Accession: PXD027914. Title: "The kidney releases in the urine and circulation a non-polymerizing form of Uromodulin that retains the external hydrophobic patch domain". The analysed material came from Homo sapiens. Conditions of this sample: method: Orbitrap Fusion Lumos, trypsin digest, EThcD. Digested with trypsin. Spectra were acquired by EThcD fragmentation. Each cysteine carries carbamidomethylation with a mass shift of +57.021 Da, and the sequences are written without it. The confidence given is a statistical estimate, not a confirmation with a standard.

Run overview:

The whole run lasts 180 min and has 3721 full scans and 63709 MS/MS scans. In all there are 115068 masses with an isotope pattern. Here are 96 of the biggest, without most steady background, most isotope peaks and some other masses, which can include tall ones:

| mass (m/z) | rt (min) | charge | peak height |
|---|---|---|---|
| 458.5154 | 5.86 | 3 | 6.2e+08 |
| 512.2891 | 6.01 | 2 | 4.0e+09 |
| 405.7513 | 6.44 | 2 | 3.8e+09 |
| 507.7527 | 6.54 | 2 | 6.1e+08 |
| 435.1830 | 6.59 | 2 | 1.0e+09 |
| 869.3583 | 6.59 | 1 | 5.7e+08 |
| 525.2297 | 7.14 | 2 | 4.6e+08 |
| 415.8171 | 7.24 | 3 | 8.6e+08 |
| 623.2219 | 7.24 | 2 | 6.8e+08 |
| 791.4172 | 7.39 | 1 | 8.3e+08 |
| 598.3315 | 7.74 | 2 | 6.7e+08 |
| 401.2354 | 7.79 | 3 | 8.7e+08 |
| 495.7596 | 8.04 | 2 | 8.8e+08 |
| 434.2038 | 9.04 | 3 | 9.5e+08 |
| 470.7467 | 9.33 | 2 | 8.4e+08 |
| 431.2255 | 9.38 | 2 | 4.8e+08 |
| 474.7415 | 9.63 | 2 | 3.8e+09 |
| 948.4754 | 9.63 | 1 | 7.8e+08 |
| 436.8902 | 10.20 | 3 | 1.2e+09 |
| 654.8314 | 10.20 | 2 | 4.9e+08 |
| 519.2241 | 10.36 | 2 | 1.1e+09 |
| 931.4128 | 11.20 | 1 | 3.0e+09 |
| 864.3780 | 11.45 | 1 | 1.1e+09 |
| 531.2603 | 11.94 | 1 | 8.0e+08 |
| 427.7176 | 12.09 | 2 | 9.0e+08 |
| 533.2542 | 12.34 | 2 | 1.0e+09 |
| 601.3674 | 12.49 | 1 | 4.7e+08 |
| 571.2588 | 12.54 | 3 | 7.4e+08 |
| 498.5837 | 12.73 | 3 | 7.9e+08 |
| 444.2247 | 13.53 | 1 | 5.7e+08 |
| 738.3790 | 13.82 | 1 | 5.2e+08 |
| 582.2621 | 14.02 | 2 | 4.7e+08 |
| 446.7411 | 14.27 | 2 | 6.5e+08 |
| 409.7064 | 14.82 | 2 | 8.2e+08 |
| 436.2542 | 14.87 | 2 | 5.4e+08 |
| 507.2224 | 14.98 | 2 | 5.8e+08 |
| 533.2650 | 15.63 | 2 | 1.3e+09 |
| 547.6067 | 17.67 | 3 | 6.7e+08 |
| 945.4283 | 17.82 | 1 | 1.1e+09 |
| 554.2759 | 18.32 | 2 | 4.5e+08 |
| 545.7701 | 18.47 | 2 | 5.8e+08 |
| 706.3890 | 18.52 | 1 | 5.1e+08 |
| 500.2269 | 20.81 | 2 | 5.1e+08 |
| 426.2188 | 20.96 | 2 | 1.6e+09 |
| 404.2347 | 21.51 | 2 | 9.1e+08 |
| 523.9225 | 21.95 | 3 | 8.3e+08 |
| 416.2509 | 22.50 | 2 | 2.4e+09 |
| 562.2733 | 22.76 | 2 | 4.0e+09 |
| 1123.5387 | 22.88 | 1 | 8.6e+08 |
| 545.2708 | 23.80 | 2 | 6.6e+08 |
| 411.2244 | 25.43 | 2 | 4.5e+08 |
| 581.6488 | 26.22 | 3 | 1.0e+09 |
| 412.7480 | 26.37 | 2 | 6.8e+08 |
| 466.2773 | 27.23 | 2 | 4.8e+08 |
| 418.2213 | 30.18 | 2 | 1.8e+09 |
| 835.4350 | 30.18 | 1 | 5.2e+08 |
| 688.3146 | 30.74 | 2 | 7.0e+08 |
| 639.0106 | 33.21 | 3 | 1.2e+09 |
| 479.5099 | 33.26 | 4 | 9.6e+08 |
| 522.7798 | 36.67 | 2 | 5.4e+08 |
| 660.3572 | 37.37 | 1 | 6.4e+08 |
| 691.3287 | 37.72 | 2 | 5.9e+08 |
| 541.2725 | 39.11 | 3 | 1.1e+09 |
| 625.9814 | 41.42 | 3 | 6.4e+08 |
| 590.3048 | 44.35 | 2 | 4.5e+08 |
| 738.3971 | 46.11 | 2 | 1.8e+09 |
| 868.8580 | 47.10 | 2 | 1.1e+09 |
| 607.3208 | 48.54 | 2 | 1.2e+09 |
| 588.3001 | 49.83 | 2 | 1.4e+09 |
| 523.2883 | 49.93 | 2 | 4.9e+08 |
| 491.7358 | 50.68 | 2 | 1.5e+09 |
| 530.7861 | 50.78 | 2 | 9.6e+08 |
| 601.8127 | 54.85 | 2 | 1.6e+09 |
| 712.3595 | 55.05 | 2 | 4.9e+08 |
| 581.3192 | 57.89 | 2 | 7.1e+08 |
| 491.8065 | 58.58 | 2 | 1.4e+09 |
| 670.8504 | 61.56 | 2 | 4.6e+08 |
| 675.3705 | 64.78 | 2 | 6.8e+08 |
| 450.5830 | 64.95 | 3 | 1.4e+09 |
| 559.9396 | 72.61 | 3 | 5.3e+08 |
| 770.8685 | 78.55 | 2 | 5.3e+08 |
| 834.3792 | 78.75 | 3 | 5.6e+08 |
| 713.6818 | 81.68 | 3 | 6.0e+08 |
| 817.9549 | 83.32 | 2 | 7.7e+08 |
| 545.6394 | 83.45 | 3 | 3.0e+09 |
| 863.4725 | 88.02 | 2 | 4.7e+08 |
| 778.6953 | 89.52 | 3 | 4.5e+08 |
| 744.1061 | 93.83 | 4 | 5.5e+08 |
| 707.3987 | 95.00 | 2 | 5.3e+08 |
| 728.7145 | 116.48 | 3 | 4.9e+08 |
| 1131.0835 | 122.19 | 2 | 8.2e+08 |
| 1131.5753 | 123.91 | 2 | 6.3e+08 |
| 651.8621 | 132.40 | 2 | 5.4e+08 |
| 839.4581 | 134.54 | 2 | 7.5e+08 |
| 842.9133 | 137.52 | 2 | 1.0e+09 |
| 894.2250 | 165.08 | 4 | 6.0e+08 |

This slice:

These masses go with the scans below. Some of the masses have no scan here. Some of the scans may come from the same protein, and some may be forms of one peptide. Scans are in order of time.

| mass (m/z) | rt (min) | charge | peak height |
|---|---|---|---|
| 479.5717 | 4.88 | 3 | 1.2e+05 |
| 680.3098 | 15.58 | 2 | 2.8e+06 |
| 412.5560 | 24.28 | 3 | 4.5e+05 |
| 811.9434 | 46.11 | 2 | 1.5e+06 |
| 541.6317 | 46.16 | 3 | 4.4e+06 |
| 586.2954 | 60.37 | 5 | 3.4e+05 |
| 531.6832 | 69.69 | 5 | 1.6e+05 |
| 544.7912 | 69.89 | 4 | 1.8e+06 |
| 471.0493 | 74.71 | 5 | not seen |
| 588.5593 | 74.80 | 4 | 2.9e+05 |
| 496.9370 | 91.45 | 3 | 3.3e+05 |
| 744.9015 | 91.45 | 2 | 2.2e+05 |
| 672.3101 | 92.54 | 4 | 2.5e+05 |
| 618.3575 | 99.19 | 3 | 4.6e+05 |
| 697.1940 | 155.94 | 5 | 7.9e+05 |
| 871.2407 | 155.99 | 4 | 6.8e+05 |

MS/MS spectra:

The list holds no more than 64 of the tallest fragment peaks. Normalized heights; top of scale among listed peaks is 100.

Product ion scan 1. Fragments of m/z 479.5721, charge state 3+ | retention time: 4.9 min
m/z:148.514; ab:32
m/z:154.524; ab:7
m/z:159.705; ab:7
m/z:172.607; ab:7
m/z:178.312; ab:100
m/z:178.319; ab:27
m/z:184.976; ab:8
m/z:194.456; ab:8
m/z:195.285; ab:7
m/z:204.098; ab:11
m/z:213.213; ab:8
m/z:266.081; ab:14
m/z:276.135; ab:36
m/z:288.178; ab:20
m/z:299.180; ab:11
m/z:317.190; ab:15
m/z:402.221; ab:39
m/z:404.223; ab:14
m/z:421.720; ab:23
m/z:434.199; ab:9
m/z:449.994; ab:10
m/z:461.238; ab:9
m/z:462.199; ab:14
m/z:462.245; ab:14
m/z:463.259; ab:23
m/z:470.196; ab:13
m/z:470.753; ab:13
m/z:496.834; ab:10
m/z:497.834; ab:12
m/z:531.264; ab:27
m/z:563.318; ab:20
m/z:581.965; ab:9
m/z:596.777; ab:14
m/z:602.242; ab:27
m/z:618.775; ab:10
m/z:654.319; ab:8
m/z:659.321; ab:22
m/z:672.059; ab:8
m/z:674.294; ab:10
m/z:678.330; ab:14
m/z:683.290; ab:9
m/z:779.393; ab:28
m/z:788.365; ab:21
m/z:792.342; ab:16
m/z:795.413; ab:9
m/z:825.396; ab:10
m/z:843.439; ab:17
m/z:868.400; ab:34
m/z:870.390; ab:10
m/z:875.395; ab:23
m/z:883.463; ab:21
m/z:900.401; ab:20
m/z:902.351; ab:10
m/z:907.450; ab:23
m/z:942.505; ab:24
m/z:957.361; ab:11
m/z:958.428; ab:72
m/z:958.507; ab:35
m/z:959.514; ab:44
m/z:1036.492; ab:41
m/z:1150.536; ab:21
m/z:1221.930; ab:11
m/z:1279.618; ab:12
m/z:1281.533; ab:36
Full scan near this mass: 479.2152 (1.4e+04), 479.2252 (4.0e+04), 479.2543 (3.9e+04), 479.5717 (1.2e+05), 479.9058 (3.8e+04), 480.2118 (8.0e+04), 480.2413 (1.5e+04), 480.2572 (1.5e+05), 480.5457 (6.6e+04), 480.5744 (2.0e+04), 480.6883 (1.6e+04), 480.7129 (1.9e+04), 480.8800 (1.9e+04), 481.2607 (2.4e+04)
ID: NRNEQESAVHPR
Confidence in the match: 99%
Fragment ions:
288.18: c2
402.22: c3
531.26: c4
563.32: z5
659.32: c5
779.39: z7
788.37: c6
795.41: y7
875.40: c7
907.45: z8
1036.49: z9
1150.54: z10
1279.62: c11

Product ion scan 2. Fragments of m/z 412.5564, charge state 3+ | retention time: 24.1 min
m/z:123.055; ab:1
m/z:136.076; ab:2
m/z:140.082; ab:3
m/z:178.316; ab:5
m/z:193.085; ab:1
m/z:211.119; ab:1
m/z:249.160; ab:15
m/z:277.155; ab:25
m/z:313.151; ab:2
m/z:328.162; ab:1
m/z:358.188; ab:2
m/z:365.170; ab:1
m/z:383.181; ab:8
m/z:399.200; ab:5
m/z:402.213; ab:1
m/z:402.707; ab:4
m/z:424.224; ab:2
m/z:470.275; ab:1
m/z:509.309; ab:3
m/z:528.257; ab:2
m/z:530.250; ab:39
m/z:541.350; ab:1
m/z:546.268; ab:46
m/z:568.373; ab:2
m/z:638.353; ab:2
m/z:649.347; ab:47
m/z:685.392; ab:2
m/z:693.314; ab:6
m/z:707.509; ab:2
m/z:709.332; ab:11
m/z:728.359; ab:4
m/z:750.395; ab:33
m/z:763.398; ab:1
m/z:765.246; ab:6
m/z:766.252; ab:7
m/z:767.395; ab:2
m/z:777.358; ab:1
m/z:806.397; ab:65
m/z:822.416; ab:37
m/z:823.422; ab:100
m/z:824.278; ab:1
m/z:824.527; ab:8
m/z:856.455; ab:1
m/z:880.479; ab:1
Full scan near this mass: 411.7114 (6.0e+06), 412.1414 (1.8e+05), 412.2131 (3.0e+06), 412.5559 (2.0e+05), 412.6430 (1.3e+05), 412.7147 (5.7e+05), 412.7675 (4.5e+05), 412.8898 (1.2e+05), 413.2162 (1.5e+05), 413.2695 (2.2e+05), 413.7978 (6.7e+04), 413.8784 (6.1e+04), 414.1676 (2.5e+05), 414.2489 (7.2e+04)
ID: SLYKEELEPK
Confidence in the match: 90%
Fragment ions:
136.08: imm Y
470.28: z4
509.31: c4
638.35: c5
728.36: z6
767.40: c6
856.46: z7
880.48: c7

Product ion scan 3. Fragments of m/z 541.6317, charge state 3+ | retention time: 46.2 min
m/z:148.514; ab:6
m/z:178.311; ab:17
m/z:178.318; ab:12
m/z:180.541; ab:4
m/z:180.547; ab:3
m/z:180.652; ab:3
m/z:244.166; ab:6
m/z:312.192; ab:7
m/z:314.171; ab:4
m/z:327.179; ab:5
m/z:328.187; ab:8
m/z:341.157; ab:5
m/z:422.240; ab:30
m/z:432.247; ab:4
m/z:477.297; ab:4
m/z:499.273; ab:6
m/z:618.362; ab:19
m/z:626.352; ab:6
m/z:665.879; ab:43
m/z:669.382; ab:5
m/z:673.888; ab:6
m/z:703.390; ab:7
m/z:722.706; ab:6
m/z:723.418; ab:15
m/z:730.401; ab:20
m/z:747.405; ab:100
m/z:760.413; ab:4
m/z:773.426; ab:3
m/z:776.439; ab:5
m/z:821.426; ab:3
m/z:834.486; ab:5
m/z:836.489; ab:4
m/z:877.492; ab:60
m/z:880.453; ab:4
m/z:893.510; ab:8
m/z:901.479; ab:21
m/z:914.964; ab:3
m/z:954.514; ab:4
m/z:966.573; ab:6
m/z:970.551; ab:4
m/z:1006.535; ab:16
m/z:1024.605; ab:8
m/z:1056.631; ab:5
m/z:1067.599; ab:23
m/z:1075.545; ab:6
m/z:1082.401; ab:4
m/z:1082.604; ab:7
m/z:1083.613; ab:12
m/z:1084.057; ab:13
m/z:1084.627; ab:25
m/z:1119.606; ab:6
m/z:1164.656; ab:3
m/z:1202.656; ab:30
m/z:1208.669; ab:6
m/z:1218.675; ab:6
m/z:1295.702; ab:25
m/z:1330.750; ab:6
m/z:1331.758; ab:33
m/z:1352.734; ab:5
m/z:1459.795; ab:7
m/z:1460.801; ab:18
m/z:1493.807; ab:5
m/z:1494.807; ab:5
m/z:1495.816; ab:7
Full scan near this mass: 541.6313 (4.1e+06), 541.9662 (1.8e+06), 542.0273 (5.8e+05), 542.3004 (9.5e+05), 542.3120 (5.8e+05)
ID: FEKVPEGPIPPSTPK
Confidence in the match: 99%
Fragment ions:
244.17: y2
328.19: y3-NH3
422.24: c3
432.25: y4
499.27: b9^2
618.36: c5
626.35: y6
665.88: z13^2
673.89: y13^2
723.42: z7
730.40: z14^2
747.41: c6
836.49: y8
877.49: z9
893.51: y9
901.48: c8
1006.54: z10
1119.61: y11
1202.66: z12
1208.67: c11
1218.68: y12
1295.70: c12
1330.75: z13
1331.76: z13+H
1459.80: z14
1460.80: z14+H
1493.81: c14
1494.81: c14 M+1
1495.82: c14 M+2

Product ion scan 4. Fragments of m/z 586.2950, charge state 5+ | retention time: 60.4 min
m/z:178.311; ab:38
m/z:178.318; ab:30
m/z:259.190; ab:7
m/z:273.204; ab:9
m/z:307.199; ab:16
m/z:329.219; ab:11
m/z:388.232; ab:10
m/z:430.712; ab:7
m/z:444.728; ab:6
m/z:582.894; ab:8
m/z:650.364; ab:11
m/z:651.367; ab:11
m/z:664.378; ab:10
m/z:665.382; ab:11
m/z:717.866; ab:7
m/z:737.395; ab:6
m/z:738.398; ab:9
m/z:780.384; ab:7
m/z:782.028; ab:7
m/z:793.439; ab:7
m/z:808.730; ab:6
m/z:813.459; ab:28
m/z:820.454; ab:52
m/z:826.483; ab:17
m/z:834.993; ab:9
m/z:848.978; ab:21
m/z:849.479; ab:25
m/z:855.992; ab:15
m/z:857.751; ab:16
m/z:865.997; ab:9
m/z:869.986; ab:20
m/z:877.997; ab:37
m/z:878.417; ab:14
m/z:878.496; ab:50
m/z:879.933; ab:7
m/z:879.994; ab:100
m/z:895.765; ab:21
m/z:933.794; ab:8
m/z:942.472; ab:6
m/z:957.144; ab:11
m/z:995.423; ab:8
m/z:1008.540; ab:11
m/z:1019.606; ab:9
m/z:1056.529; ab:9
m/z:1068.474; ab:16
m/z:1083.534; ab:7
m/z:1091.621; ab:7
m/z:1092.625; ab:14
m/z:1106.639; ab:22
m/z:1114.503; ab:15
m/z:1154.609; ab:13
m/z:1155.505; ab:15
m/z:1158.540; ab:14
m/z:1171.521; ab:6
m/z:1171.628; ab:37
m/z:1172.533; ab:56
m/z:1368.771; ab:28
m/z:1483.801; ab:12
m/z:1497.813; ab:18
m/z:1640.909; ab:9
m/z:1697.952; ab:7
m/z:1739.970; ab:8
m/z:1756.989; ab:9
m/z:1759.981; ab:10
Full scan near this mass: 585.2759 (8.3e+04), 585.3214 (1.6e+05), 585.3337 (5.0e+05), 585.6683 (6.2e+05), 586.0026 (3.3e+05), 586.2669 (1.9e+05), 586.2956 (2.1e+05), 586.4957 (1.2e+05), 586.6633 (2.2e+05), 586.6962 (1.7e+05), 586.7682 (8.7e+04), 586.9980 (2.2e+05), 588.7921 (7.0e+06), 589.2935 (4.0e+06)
ID: SRPVRDCDDVLQTHPSGTQSGIFNIK
Confidence in the match: 60%
Fragment ions:
307.20: c5^2
444.73: c7^2
582.89: prec-NH3^5
780.38: c13^2
808.73: c22^3
857.75: c23^3
895.77: c24^3
1158.54: z21^2

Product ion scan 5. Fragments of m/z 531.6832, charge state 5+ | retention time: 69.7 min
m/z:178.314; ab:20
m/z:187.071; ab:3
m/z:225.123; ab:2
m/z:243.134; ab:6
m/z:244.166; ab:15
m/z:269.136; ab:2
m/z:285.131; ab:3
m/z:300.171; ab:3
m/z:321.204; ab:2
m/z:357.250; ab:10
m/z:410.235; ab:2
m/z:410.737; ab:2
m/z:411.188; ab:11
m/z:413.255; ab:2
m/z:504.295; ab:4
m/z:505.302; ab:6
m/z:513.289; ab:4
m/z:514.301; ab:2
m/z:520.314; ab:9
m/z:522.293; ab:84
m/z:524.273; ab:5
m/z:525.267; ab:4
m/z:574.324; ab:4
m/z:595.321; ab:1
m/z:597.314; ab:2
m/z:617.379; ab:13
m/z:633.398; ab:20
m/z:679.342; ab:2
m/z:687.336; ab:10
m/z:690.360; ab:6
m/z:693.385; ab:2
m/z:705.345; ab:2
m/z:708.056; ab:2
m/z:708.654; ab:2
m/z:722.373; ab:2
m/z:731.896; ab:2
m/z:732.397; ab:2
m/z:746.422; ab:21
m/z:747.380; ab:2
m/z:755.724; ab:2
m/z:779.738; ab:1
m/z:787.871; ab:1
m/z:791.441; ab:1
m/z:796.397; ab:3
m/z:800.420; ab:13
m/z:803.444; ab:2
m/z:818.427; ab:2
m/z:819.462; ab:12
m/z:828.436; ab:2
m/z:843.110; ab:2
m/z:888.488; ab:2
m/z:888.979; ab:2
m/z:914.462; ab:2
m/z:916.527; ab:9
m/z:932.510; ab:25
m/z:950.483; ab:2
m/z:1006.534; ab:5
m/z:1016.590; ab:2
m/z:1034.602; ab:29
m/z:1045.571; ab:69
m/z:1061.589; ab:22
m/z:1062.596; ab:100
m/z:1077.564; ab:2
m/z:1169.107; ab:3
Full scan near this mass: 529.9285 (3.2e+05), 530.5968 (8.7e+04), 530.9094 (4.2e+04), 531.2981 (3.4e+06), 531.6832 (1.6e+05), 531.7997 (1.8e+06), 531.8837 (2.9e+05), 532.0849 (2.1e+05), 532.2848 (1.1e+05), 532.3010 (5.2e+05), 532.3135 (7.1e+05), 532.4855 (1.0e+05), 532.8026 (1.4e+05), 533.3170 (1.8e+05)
ID: FRHHLGDDVVLFTTDGAHKTFLK
Confidence in the match: 90%
Fragment ions:
321.20: c2
595.32: c4
597.31: c10^2
679.34: c18^3
731.90: z13^2
732.40: z13^2 M+1
755.72: c20^3
828.44: c14^2
914.46: c16^2
Further peaks fit a co-eluting peptide: EIGELYLPK (2+, m/z 531.30): b2 243.13, y2 244.17, y3 357.25, y4 520.31, y5 633.40, b6 705.35, b7 818.43, y7 819.46

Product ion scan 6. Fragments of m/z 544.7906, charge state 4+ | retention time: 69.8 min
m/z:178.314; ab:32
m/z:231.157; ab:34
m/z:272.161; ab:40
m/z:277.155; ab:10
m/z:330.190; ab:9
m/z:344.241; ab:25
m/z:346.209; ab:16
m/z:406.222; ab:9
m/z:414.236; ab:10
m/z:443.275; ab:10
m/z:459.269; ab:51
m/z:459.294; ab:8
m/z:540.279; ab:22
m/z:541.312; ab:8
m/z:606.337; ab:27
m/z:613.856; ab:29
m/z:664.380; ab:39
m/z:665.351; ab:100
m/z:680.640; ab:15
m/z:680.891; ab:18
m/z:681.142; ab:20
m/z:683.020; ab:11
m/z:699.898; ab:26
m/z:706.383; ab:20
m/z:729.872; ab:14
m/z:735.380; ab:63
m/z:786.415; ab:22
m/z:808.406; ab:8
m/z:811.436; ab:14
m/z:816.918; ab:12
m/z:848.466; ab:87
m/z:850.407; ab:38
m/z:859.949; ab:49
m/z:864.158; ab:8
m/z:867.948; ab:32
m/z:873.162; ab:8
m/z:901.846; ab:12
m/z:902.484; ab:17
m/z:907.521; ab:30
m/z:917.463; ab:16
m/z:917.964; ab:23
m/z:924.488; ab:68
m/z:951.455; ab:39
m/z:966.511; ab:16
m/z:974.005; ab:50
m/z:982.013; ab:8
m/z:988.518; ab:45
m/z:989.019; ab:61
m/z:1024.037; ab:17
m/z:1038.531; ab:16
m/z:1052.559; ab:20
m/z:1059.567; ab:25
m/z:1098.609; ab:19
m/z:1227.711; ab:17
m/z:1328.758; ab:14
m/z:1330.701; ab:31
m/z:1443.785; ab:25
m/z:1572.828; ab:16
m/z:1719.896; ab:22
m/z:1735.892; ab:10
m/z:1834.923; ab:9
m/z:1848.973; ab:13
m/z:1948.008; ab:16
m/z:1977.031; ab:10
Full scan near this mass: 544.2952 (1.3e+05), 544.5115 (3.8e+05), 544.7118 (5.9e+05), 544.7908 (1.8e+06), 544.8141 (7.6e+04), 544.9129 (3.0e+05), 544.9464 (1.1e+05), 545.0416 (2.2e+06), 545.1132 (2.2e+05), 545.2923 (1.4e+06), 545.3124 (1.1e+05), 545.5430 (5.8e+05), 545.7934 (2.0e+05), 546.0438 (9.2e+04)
ID: GRLDFEDTKLHEIYIQAK
Confidence in the match: 99%
Fragment ions:
231.16: c2
277.16: IY internal
330.19: z3
344.24: c3
346.21: y3
443.28: z4
459.27: c4
459.29: y4
540.28: c9^2
606.34: c5
613.86: z10^2
664.38: z11^2
665.35: c11^2
683.02: c17^3
729.87: c12^2
735.38: c6
786.42: c13^2
848.47: z7
850.41: c7
859.95: z14^2
917.46: z15^2
917.96: z15^2 M+1
924.49: c15^2
951.46: c8
974.01: z16^2
982.01: y16^2
988.52: c16^2
989.02: c16^2 M+1
1024.04: c17^2
1098.61: z9
1227.71: z10+H
1328.76: z11+H
1443.79: z12+H
1572.83: z13+H
1719.90: z14+H
1834.92: z15+H
1948.01: z16+H

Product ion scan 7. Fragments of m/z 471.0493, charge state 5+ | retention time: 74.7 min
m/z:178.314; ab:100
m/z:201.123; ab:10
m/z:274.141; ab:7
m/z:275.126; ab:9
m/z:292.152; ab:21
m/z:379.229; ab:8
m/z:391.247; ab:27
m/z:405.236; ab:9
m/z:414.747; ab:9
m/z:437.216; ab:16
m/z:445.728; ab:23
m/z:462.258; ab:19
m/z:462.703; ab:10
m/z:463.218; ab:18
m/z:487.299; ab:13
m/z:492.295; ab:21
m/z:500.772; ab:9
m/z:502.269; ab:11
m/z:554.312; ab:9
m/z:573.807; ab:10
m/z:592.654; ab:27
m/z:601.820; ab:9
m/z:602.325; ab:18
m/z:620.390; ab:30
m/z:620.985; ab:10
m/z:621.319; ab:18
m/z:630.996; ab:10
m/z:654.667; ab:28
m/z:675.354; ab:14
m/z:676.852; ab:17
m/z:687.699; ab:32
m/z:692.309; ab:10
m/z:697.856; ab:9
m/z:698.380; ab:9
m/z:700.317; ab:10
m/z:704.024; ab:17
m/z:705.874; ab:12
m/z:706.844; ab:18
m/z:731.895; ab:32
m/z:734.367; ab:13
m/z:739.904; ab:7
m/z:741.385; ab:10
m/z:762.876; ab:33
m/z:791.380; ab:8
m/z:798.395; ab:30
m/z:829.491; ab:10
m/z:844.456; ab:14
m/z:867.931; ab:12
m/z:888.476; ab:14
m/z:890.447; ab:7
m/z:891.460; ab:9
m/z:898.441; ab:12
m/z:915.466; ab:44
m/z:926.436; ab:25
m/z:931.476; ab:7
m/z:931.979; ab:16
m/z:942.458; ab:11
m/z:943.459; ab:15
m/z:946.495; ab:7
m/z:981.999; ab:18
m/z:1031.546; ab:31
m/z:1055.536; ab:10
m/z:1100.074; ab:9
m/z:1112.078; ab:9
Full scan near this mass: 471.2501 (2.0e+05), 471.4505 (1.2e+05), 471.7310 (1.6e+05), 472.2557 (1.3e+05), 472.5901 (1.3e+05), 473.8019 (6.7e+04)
Against scan 5, this peptide measures about 303.17 Da lighter. The peaks in common include that scan's z13^2. Shifted by that mass, divided by the ion's charge: that scan's c4 to 292.15 (c2 here), c10^2 to 445.73 (c8^2 here), c14^2 to 676.85 (c12^2 here), c16^2 to 762.88 (c14^2 here), c20^3 to 654.67 (c18^3 here).
ID: HHLGDDVVLFTTDGAHKTFLK
Confidence in the match: 99%
Fragment ions:
275.13: b2
292.15: c2
379.23: z6^2
391.25: z3
405.24: c3
414.75: z7^2
437.22: b8^2
445.73: c8^2
462.26: c4
492.30: z4
500.77: z9^2
502.27: c9^2
554.31: z15^3
592.65: z16^3
601.82: z11^2
620.39: z5
620.99: c17^3
621.32: c17^3 M+1
631.00: z17^3
654.67: c18^3
675.35: z12^2
676.85: c12^2
687.70: z19^3
692.31: c6
731.90: z13^2
734.37: c13^2
739.90: y13^2
741.39: c20^3
762.88: c14^2
791.38: c7
798.40: c15^2
829.49: z7+H
888.48: z16^2
890.45: c8

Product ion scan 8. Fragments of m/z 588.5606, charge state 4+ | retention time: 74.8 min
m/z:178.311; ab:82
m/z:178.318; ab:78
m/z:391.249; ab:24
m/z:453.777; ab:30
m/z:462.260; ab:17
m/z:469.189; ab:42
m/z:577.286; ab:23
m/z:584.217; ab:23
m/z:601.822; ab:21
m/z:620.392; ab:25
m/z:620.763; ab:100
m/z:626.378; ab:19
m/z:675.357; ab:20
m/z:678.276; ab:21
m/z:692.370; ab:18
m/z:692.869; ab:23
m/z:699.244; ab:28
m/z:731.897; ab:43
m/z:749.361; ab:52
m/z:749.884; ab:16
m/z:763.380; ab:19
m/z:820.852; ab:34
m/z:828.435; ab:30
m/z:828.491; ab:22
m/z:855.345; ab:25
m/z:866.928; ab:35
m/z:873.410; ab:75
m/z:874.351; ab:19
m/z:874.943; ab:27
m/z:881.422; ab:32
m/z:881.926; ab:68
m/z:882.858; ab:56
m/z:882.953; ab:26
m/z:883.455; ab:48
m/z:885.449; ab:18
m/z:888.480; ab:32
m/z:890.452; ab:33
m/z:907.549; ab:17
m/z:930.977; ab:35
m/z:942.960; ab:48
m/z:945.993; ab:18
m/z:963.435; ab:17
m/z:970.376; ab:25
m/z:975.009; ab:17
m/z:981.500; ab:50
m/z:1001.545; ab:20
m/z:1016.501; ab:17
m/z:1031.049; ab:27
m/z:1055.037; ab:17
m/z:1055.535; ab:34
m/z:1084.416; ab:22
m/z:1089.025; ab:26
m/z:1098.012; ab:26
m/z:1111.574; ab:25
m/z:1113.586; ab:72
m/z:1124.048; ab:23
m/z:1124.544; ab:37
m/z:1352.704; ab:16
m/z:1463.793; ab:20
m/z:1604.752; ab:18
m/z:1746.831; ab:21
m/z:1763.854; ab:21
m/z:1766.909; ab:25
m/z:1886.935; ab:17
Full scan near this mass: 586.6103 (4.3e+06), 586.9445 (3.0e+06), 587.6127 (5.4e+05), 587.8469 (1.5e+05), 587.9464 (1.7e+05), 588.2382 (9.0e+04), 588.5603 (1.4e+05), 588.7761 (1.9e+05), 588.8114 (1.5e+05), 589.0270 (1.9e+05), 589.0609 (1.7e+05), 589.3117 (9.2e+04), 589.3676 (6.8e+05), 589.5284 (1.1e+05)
The same neutral mass as scan 7, in a different charge state and at about the same time. The peaks in common include scan 7's c4, c8, z3, z5, z11^2, z12^2, z13^2 and z16^2.
ID: HHLGDDVVLFTTDGAHKTFLK
Confidence in the match: 99%
Fragment ions:
391.25: z3
462.26: c4
577.29: c5
601.82: z11^2
620.39: z5
675.36: z12^2
731.90: z13^2
828.49: z7
866.93: c16^2
888.48: z16^2
890.45: c8
930.98: c17^2
945.99: z17^2
981.50: c18^2
1001.55: z9+H
1031.05: z19^2
1055.04: c19^2
1055.54: c19^2 M+1
1111.57: c20^2
1352.70: c12
1463.79: z13+H

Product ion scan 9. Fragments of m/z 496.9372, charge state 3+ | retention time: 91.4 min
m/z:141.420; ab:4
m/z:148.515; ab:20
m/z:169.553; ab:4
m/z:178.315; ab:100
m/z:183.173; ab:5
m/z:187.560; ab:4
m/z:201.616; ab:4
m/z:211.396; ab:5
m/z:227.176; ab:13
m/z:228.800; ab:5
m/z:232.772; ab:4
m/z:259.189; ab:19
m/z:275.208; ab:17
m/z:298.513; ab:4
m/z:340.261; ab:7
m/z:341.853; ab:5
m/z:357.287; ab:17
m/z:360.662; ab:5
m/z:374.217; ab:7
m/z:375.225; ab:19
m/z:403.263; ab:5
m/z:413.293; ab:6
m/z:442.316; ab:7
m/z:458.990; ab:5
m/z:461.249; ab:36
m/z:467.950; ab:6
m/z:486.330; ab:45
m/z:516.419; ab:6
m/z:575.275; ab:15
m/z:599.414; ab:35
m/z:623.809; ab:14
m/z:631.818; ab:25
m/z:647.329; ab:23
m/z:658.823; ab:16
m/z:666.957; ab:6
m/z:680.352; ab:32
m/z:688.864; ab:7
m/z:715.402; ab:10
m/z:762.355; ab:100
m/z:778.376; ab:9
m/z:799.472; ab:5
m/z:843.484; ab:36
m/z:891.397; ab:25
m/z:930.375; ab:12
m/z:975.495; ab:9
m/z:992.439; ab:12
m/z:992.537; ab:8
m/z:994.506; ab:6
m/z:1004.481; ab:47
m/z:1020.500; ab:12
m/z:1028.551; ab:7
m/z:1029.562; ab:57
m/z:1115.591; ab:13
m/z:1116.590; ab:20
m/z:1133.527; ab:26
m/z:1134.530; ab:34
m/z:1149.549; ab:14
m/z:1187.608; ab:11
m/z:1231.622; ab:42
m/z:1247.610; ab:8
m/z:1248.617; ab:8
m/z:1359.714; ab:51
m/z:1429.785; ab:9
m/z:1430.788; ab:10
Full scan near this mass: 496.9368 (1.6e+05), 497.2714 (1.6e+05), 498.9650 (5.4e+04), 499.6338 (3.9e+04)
ID: LLIELEDWSDKK
Confidence in the match: 99%
Fragment ions:
227.18: b2
259.19: z2
275.21: y2
340.26: b3
357.29: c3
374.22: z3
375.23: z3+H
461.25: z4
486.33: c4
575.28: y9^2
599.41: c5
623.81: z10^2
631.82: y10^2
647.33: z5
762.36: z6
778.38: y6
843.48: c7
891.40: z7
1004.48: z8
1020.50: y8
1028.55: c8-H
1029.56: c8
1115.59: c9-H
1116.59: c9
1133.53: z9
1134.53: z9+H
1149.55: y9
1231.62: c10
1247.61: z10+H
1248.62: z10+H M+1
1359.71: c11

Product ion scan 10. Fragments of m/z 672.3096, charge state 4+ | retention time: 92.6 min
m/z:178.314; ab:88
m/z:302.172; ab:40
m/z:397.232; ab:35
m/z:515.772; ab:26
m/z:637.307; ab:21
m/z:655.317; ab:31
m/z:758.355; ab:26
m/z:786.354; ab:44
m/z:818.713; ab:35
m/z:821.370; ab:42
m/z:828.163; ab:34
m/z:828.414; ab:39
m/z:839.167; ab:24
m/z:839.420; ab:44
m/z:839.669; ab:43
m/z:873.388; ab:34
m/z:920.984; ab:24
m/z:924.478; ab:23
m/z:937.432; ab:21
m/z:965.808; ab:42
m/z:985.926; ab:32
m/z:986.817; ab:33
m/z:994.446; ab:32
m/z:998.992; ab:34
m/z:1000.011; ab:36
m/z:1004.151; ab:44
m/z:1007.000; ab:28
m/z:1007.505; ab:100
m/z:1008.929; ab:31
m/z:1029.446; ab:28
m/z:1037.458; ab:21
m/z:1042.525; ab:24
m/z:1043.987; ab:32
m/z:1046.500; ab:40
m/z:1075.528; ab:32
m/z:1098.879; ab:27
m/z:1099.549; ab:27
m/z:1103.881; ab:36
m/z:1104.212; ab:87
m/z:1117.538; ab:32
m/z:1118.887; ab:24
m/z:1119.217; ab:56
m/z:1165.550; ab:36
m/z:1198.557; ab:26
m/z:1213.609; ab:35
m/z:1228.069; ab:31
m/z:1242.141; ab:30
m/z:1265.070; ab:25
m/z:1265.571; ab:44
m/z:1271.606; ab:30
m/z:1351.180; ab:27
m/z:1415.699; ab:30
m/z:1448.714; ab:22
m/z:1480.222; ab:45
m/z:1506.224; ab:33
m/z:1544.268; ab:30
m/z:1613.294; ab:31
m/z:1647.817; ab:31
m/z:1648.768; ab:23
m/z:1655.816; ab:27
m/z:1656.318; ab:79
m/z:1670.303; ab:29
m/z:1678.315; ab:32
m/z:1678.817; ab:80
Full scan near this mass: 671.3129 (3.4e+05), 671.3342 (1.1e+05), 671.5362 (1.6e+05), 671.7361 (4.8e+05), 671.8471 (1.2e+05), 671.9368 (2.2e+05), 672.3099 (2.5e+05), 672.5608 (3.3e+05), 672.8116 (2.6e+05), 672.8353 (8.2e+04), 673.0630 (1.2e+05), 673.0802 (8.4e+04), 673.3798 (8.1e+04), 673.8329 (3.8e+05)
ID: TDVPLSSAEEAECHWADTELNRR
Confidence in the match: 90%
Fragment ions:
818.71: z21^3
821.37: z13^2
985.93: z16^2
1008.93: c18^2
1029.45: z17^2
1037.46: y17^2
1046.50: c10
1117.54: c11
1265.07: c22^2
1265.57: c22^2 M+1

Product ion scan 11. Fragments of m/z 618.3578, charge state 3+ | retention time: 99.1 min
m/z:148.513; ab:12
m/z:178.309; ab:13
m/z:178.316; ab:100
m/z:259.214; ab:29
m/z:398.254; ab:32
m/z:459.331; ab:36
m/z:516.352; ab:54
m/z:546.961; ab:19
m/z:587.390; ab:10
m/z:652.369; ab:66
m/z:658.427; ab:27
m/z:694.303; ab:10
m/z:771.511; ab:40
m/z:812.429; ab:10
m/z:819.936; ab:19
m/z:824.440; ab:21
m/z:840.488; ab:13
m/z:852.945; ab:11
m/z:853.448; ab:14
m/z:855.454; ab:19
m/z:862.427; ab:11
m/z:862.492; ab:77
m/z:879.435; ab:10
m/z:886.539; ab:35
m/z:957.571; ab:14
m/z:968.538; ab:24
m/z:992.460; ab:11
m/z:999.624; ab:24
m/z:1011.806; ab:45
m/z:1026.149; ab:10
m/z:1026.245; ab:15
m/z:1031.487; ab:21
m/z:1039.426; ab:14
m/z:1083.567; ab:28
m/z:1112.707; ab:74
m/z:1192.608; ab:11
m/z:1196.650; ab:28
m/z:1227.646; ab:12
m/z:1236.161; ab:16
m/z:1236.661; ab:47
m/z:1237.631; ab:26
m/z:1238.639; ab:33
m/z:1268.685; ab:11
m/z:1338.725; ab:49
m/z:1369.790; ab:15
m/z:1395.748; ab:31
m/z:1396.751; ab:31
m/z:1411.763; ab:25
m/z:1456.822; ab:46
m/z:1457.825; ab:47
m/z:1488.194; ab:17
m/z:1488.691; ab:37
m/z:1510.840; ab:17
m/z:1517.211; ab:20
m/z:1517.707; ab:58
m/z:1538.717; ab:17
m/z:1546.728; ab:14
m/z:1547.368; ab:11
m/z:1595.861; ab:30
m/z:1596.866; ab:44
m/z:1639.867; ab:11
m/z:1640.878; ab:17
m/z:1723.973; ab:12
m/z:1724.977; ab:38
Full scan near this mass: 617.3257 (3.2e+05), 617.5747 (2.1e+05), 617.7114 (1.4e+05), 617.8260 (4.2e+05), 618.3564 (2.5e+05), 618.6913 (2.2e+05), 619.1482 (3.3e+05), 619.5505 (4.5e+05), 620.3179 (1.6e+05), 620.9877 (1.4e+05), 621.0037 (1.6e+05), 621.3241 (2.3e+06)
ID: LKTVGAALDILCPSGPIK
Confidence in the match: 99%
Fragment ions:
259.21: c2
398.25: z4
459.33: c4
516.35: c5
587.39: c6
658.43: c7
771.51: c8
855.45: z8
862.49: c17^2
886.54: c9
968.54: z9
999.62: c10
1083.57: z10
1112.71: c11
1196.65: z11
1338.73: z13
1369.79: c13
1395.75: z14
1396.75: z14+H
1411.76: y14
1456.82: c14
1457.83: c14 M+1
1510.84: y15
1595.86: z16
1596.87: z16+H
1723.97: c17
1724.98: z17+H

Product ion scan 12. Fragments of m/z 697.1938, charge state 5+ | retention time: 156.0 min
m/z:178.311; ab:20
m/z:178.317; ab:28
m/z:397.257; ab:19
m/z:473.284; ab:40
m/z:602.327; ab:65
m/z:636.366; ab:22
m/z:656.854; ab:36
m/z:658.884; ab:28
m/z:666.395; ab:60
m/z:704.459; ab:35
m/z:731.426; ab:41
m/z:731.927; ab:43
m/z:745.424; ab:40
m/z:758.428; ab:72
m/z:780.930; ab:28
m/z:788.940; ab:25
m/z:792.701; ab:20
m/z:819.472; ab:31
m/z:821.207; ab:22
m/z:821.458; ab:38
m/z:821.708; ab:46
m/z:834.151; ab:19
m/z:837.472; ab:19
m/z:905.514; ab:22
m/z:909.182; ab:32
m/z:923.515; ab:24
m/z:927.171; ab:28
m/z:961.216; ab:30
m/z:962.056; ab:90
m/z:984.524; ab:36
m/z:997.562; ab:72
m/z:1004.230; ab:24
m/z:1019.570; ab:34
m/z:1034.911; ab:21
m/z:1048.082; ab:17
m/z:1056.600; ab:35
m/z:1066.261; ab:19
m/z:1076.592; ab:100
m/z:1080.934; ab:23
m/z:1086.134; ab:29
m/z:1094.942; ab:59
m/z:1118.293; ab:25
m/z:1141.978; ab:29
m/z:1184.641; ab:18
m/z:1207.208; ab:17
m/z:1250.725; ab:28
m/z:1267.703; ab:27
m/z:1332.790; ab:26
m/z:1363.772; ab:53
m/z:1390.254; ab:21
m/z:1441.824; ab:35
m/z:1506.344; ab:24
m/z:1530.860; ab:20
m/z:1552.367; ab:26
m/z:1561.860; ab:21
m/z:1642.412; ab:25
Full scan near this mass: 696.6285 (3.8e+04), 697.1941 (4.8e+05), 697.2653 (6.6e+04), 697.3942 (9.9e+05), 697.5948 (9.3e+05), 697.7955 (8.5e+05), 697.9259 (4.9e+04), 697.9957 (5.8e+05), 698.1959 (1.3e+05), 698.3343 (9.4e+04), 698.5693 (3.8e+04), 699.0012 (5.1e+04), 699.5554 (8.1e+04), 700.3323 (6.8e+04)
ID: ALDREREPSLQLVLTALDGGTPALSASLPIHIK
Confidence in the match: 99%
Fragment ions:
397.26: y3
473.28: c4
602.33: c5
656.85: c11^2
666.40: z13^2
704.46: z6
731.43: y15^2
731.93: y15^2 M+1
758.43: c6
780.93: z16^2
788.94: y16^2
819.47: c14^2
837.47: z17^2
905.51: c16^2
909.18: z27^3
923.52: z19^2
927.17: c27^3
961.22: z28^3
962.06: c17^2
984.52: c8
1004.23: z29^3
1019.57: c18^2
1034.91: c30^3
1048.08: c19^2
1076.59: c20^2
1086.13: z22^2
1118.29: c32^3
1184.64: c10
1267.70: c24^2
1332.79: z13+H
1390.25: c27^2
1561.86: z16+H

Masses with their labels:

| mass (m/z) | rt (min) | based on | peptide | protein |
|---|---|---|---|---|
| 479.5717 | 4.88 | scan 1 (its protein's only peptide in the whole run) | NRNEQESAVHPR | DBNL (rests on one peptide) |
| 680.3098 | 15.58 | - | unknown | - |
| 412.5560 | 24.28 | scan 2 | SLYKEELEPK | POMGNT1 |
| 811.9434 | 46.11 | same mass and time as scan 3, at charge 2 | FEKVPEGPIPPSTPK | GLB1 |
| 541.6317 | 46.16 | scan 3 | FEKVPEGPIPPSTPK | GLB1 |
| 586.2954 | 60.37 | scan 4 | SRPVRDCDDVLQTHPSGTQSGIFNIK (uncertain) | FGA, if the peptide is right |
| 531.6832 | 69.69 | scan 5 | FRHHLGDDVVLFTTDGAHKTFLK | GLB1 |
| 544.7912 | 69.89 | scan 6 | GRLDFEDTKLHEIYIQAK | PCDHGC3 |
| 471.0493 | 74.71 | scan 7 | HHLGDDVVLFTTDGAHKTFLK | GLB1 |
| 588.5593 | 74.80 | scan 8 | HHLGDDVVLFTTDGAHKTFLK | GLB1 |
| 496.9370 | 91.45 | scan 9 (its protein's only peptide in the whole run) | LLIELEDWSDKK | ANGPTL1 (rests on one peptide) |
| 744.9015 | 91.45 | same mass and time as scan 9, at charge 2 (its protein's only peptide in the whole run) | LLIELEDWSDKK | ANGPTL1 (rests on one peptide) |
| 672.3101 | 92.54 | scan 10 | TDVPLSSAEEAECHWADTELNRR | POMGNT1 |
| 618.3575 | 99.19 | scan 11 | LKTVGAALDILCPSGPIK | GLB1 |
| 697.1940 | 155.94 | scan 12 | ALDREREPSLQLVLTALDGGTPALSASLPIHIK | PCDHGC3 |
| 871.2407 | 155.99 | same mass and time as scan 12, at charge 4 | ALDREREPSLQLVLTALDGGTPALSASLPIHIK | PCDHGC3 |

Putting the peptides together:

- Scans 2 and 10: 2 peptides of Protein O-linked-mannose beta-1,2-N-acetylglucosaminyltransferase 1 (POMGNT1, Q8WZA1). These scans cover residues 242-264 and 456-465 of its 660 residues.
- Scans 3, 5, 7, 8 and 11: 4 peptides of Beta-galactosidase (GLB1, P16278). These scans cover residues 207-229, 357-371 and 382-399 of its 677 residues.
- Scans 6 and 12: 2 peptides of Protocadherin gamma-C3 (PCDHGC3, Q9UN70). These scans cover residues 201-233 and 308-325 of its 934 residues.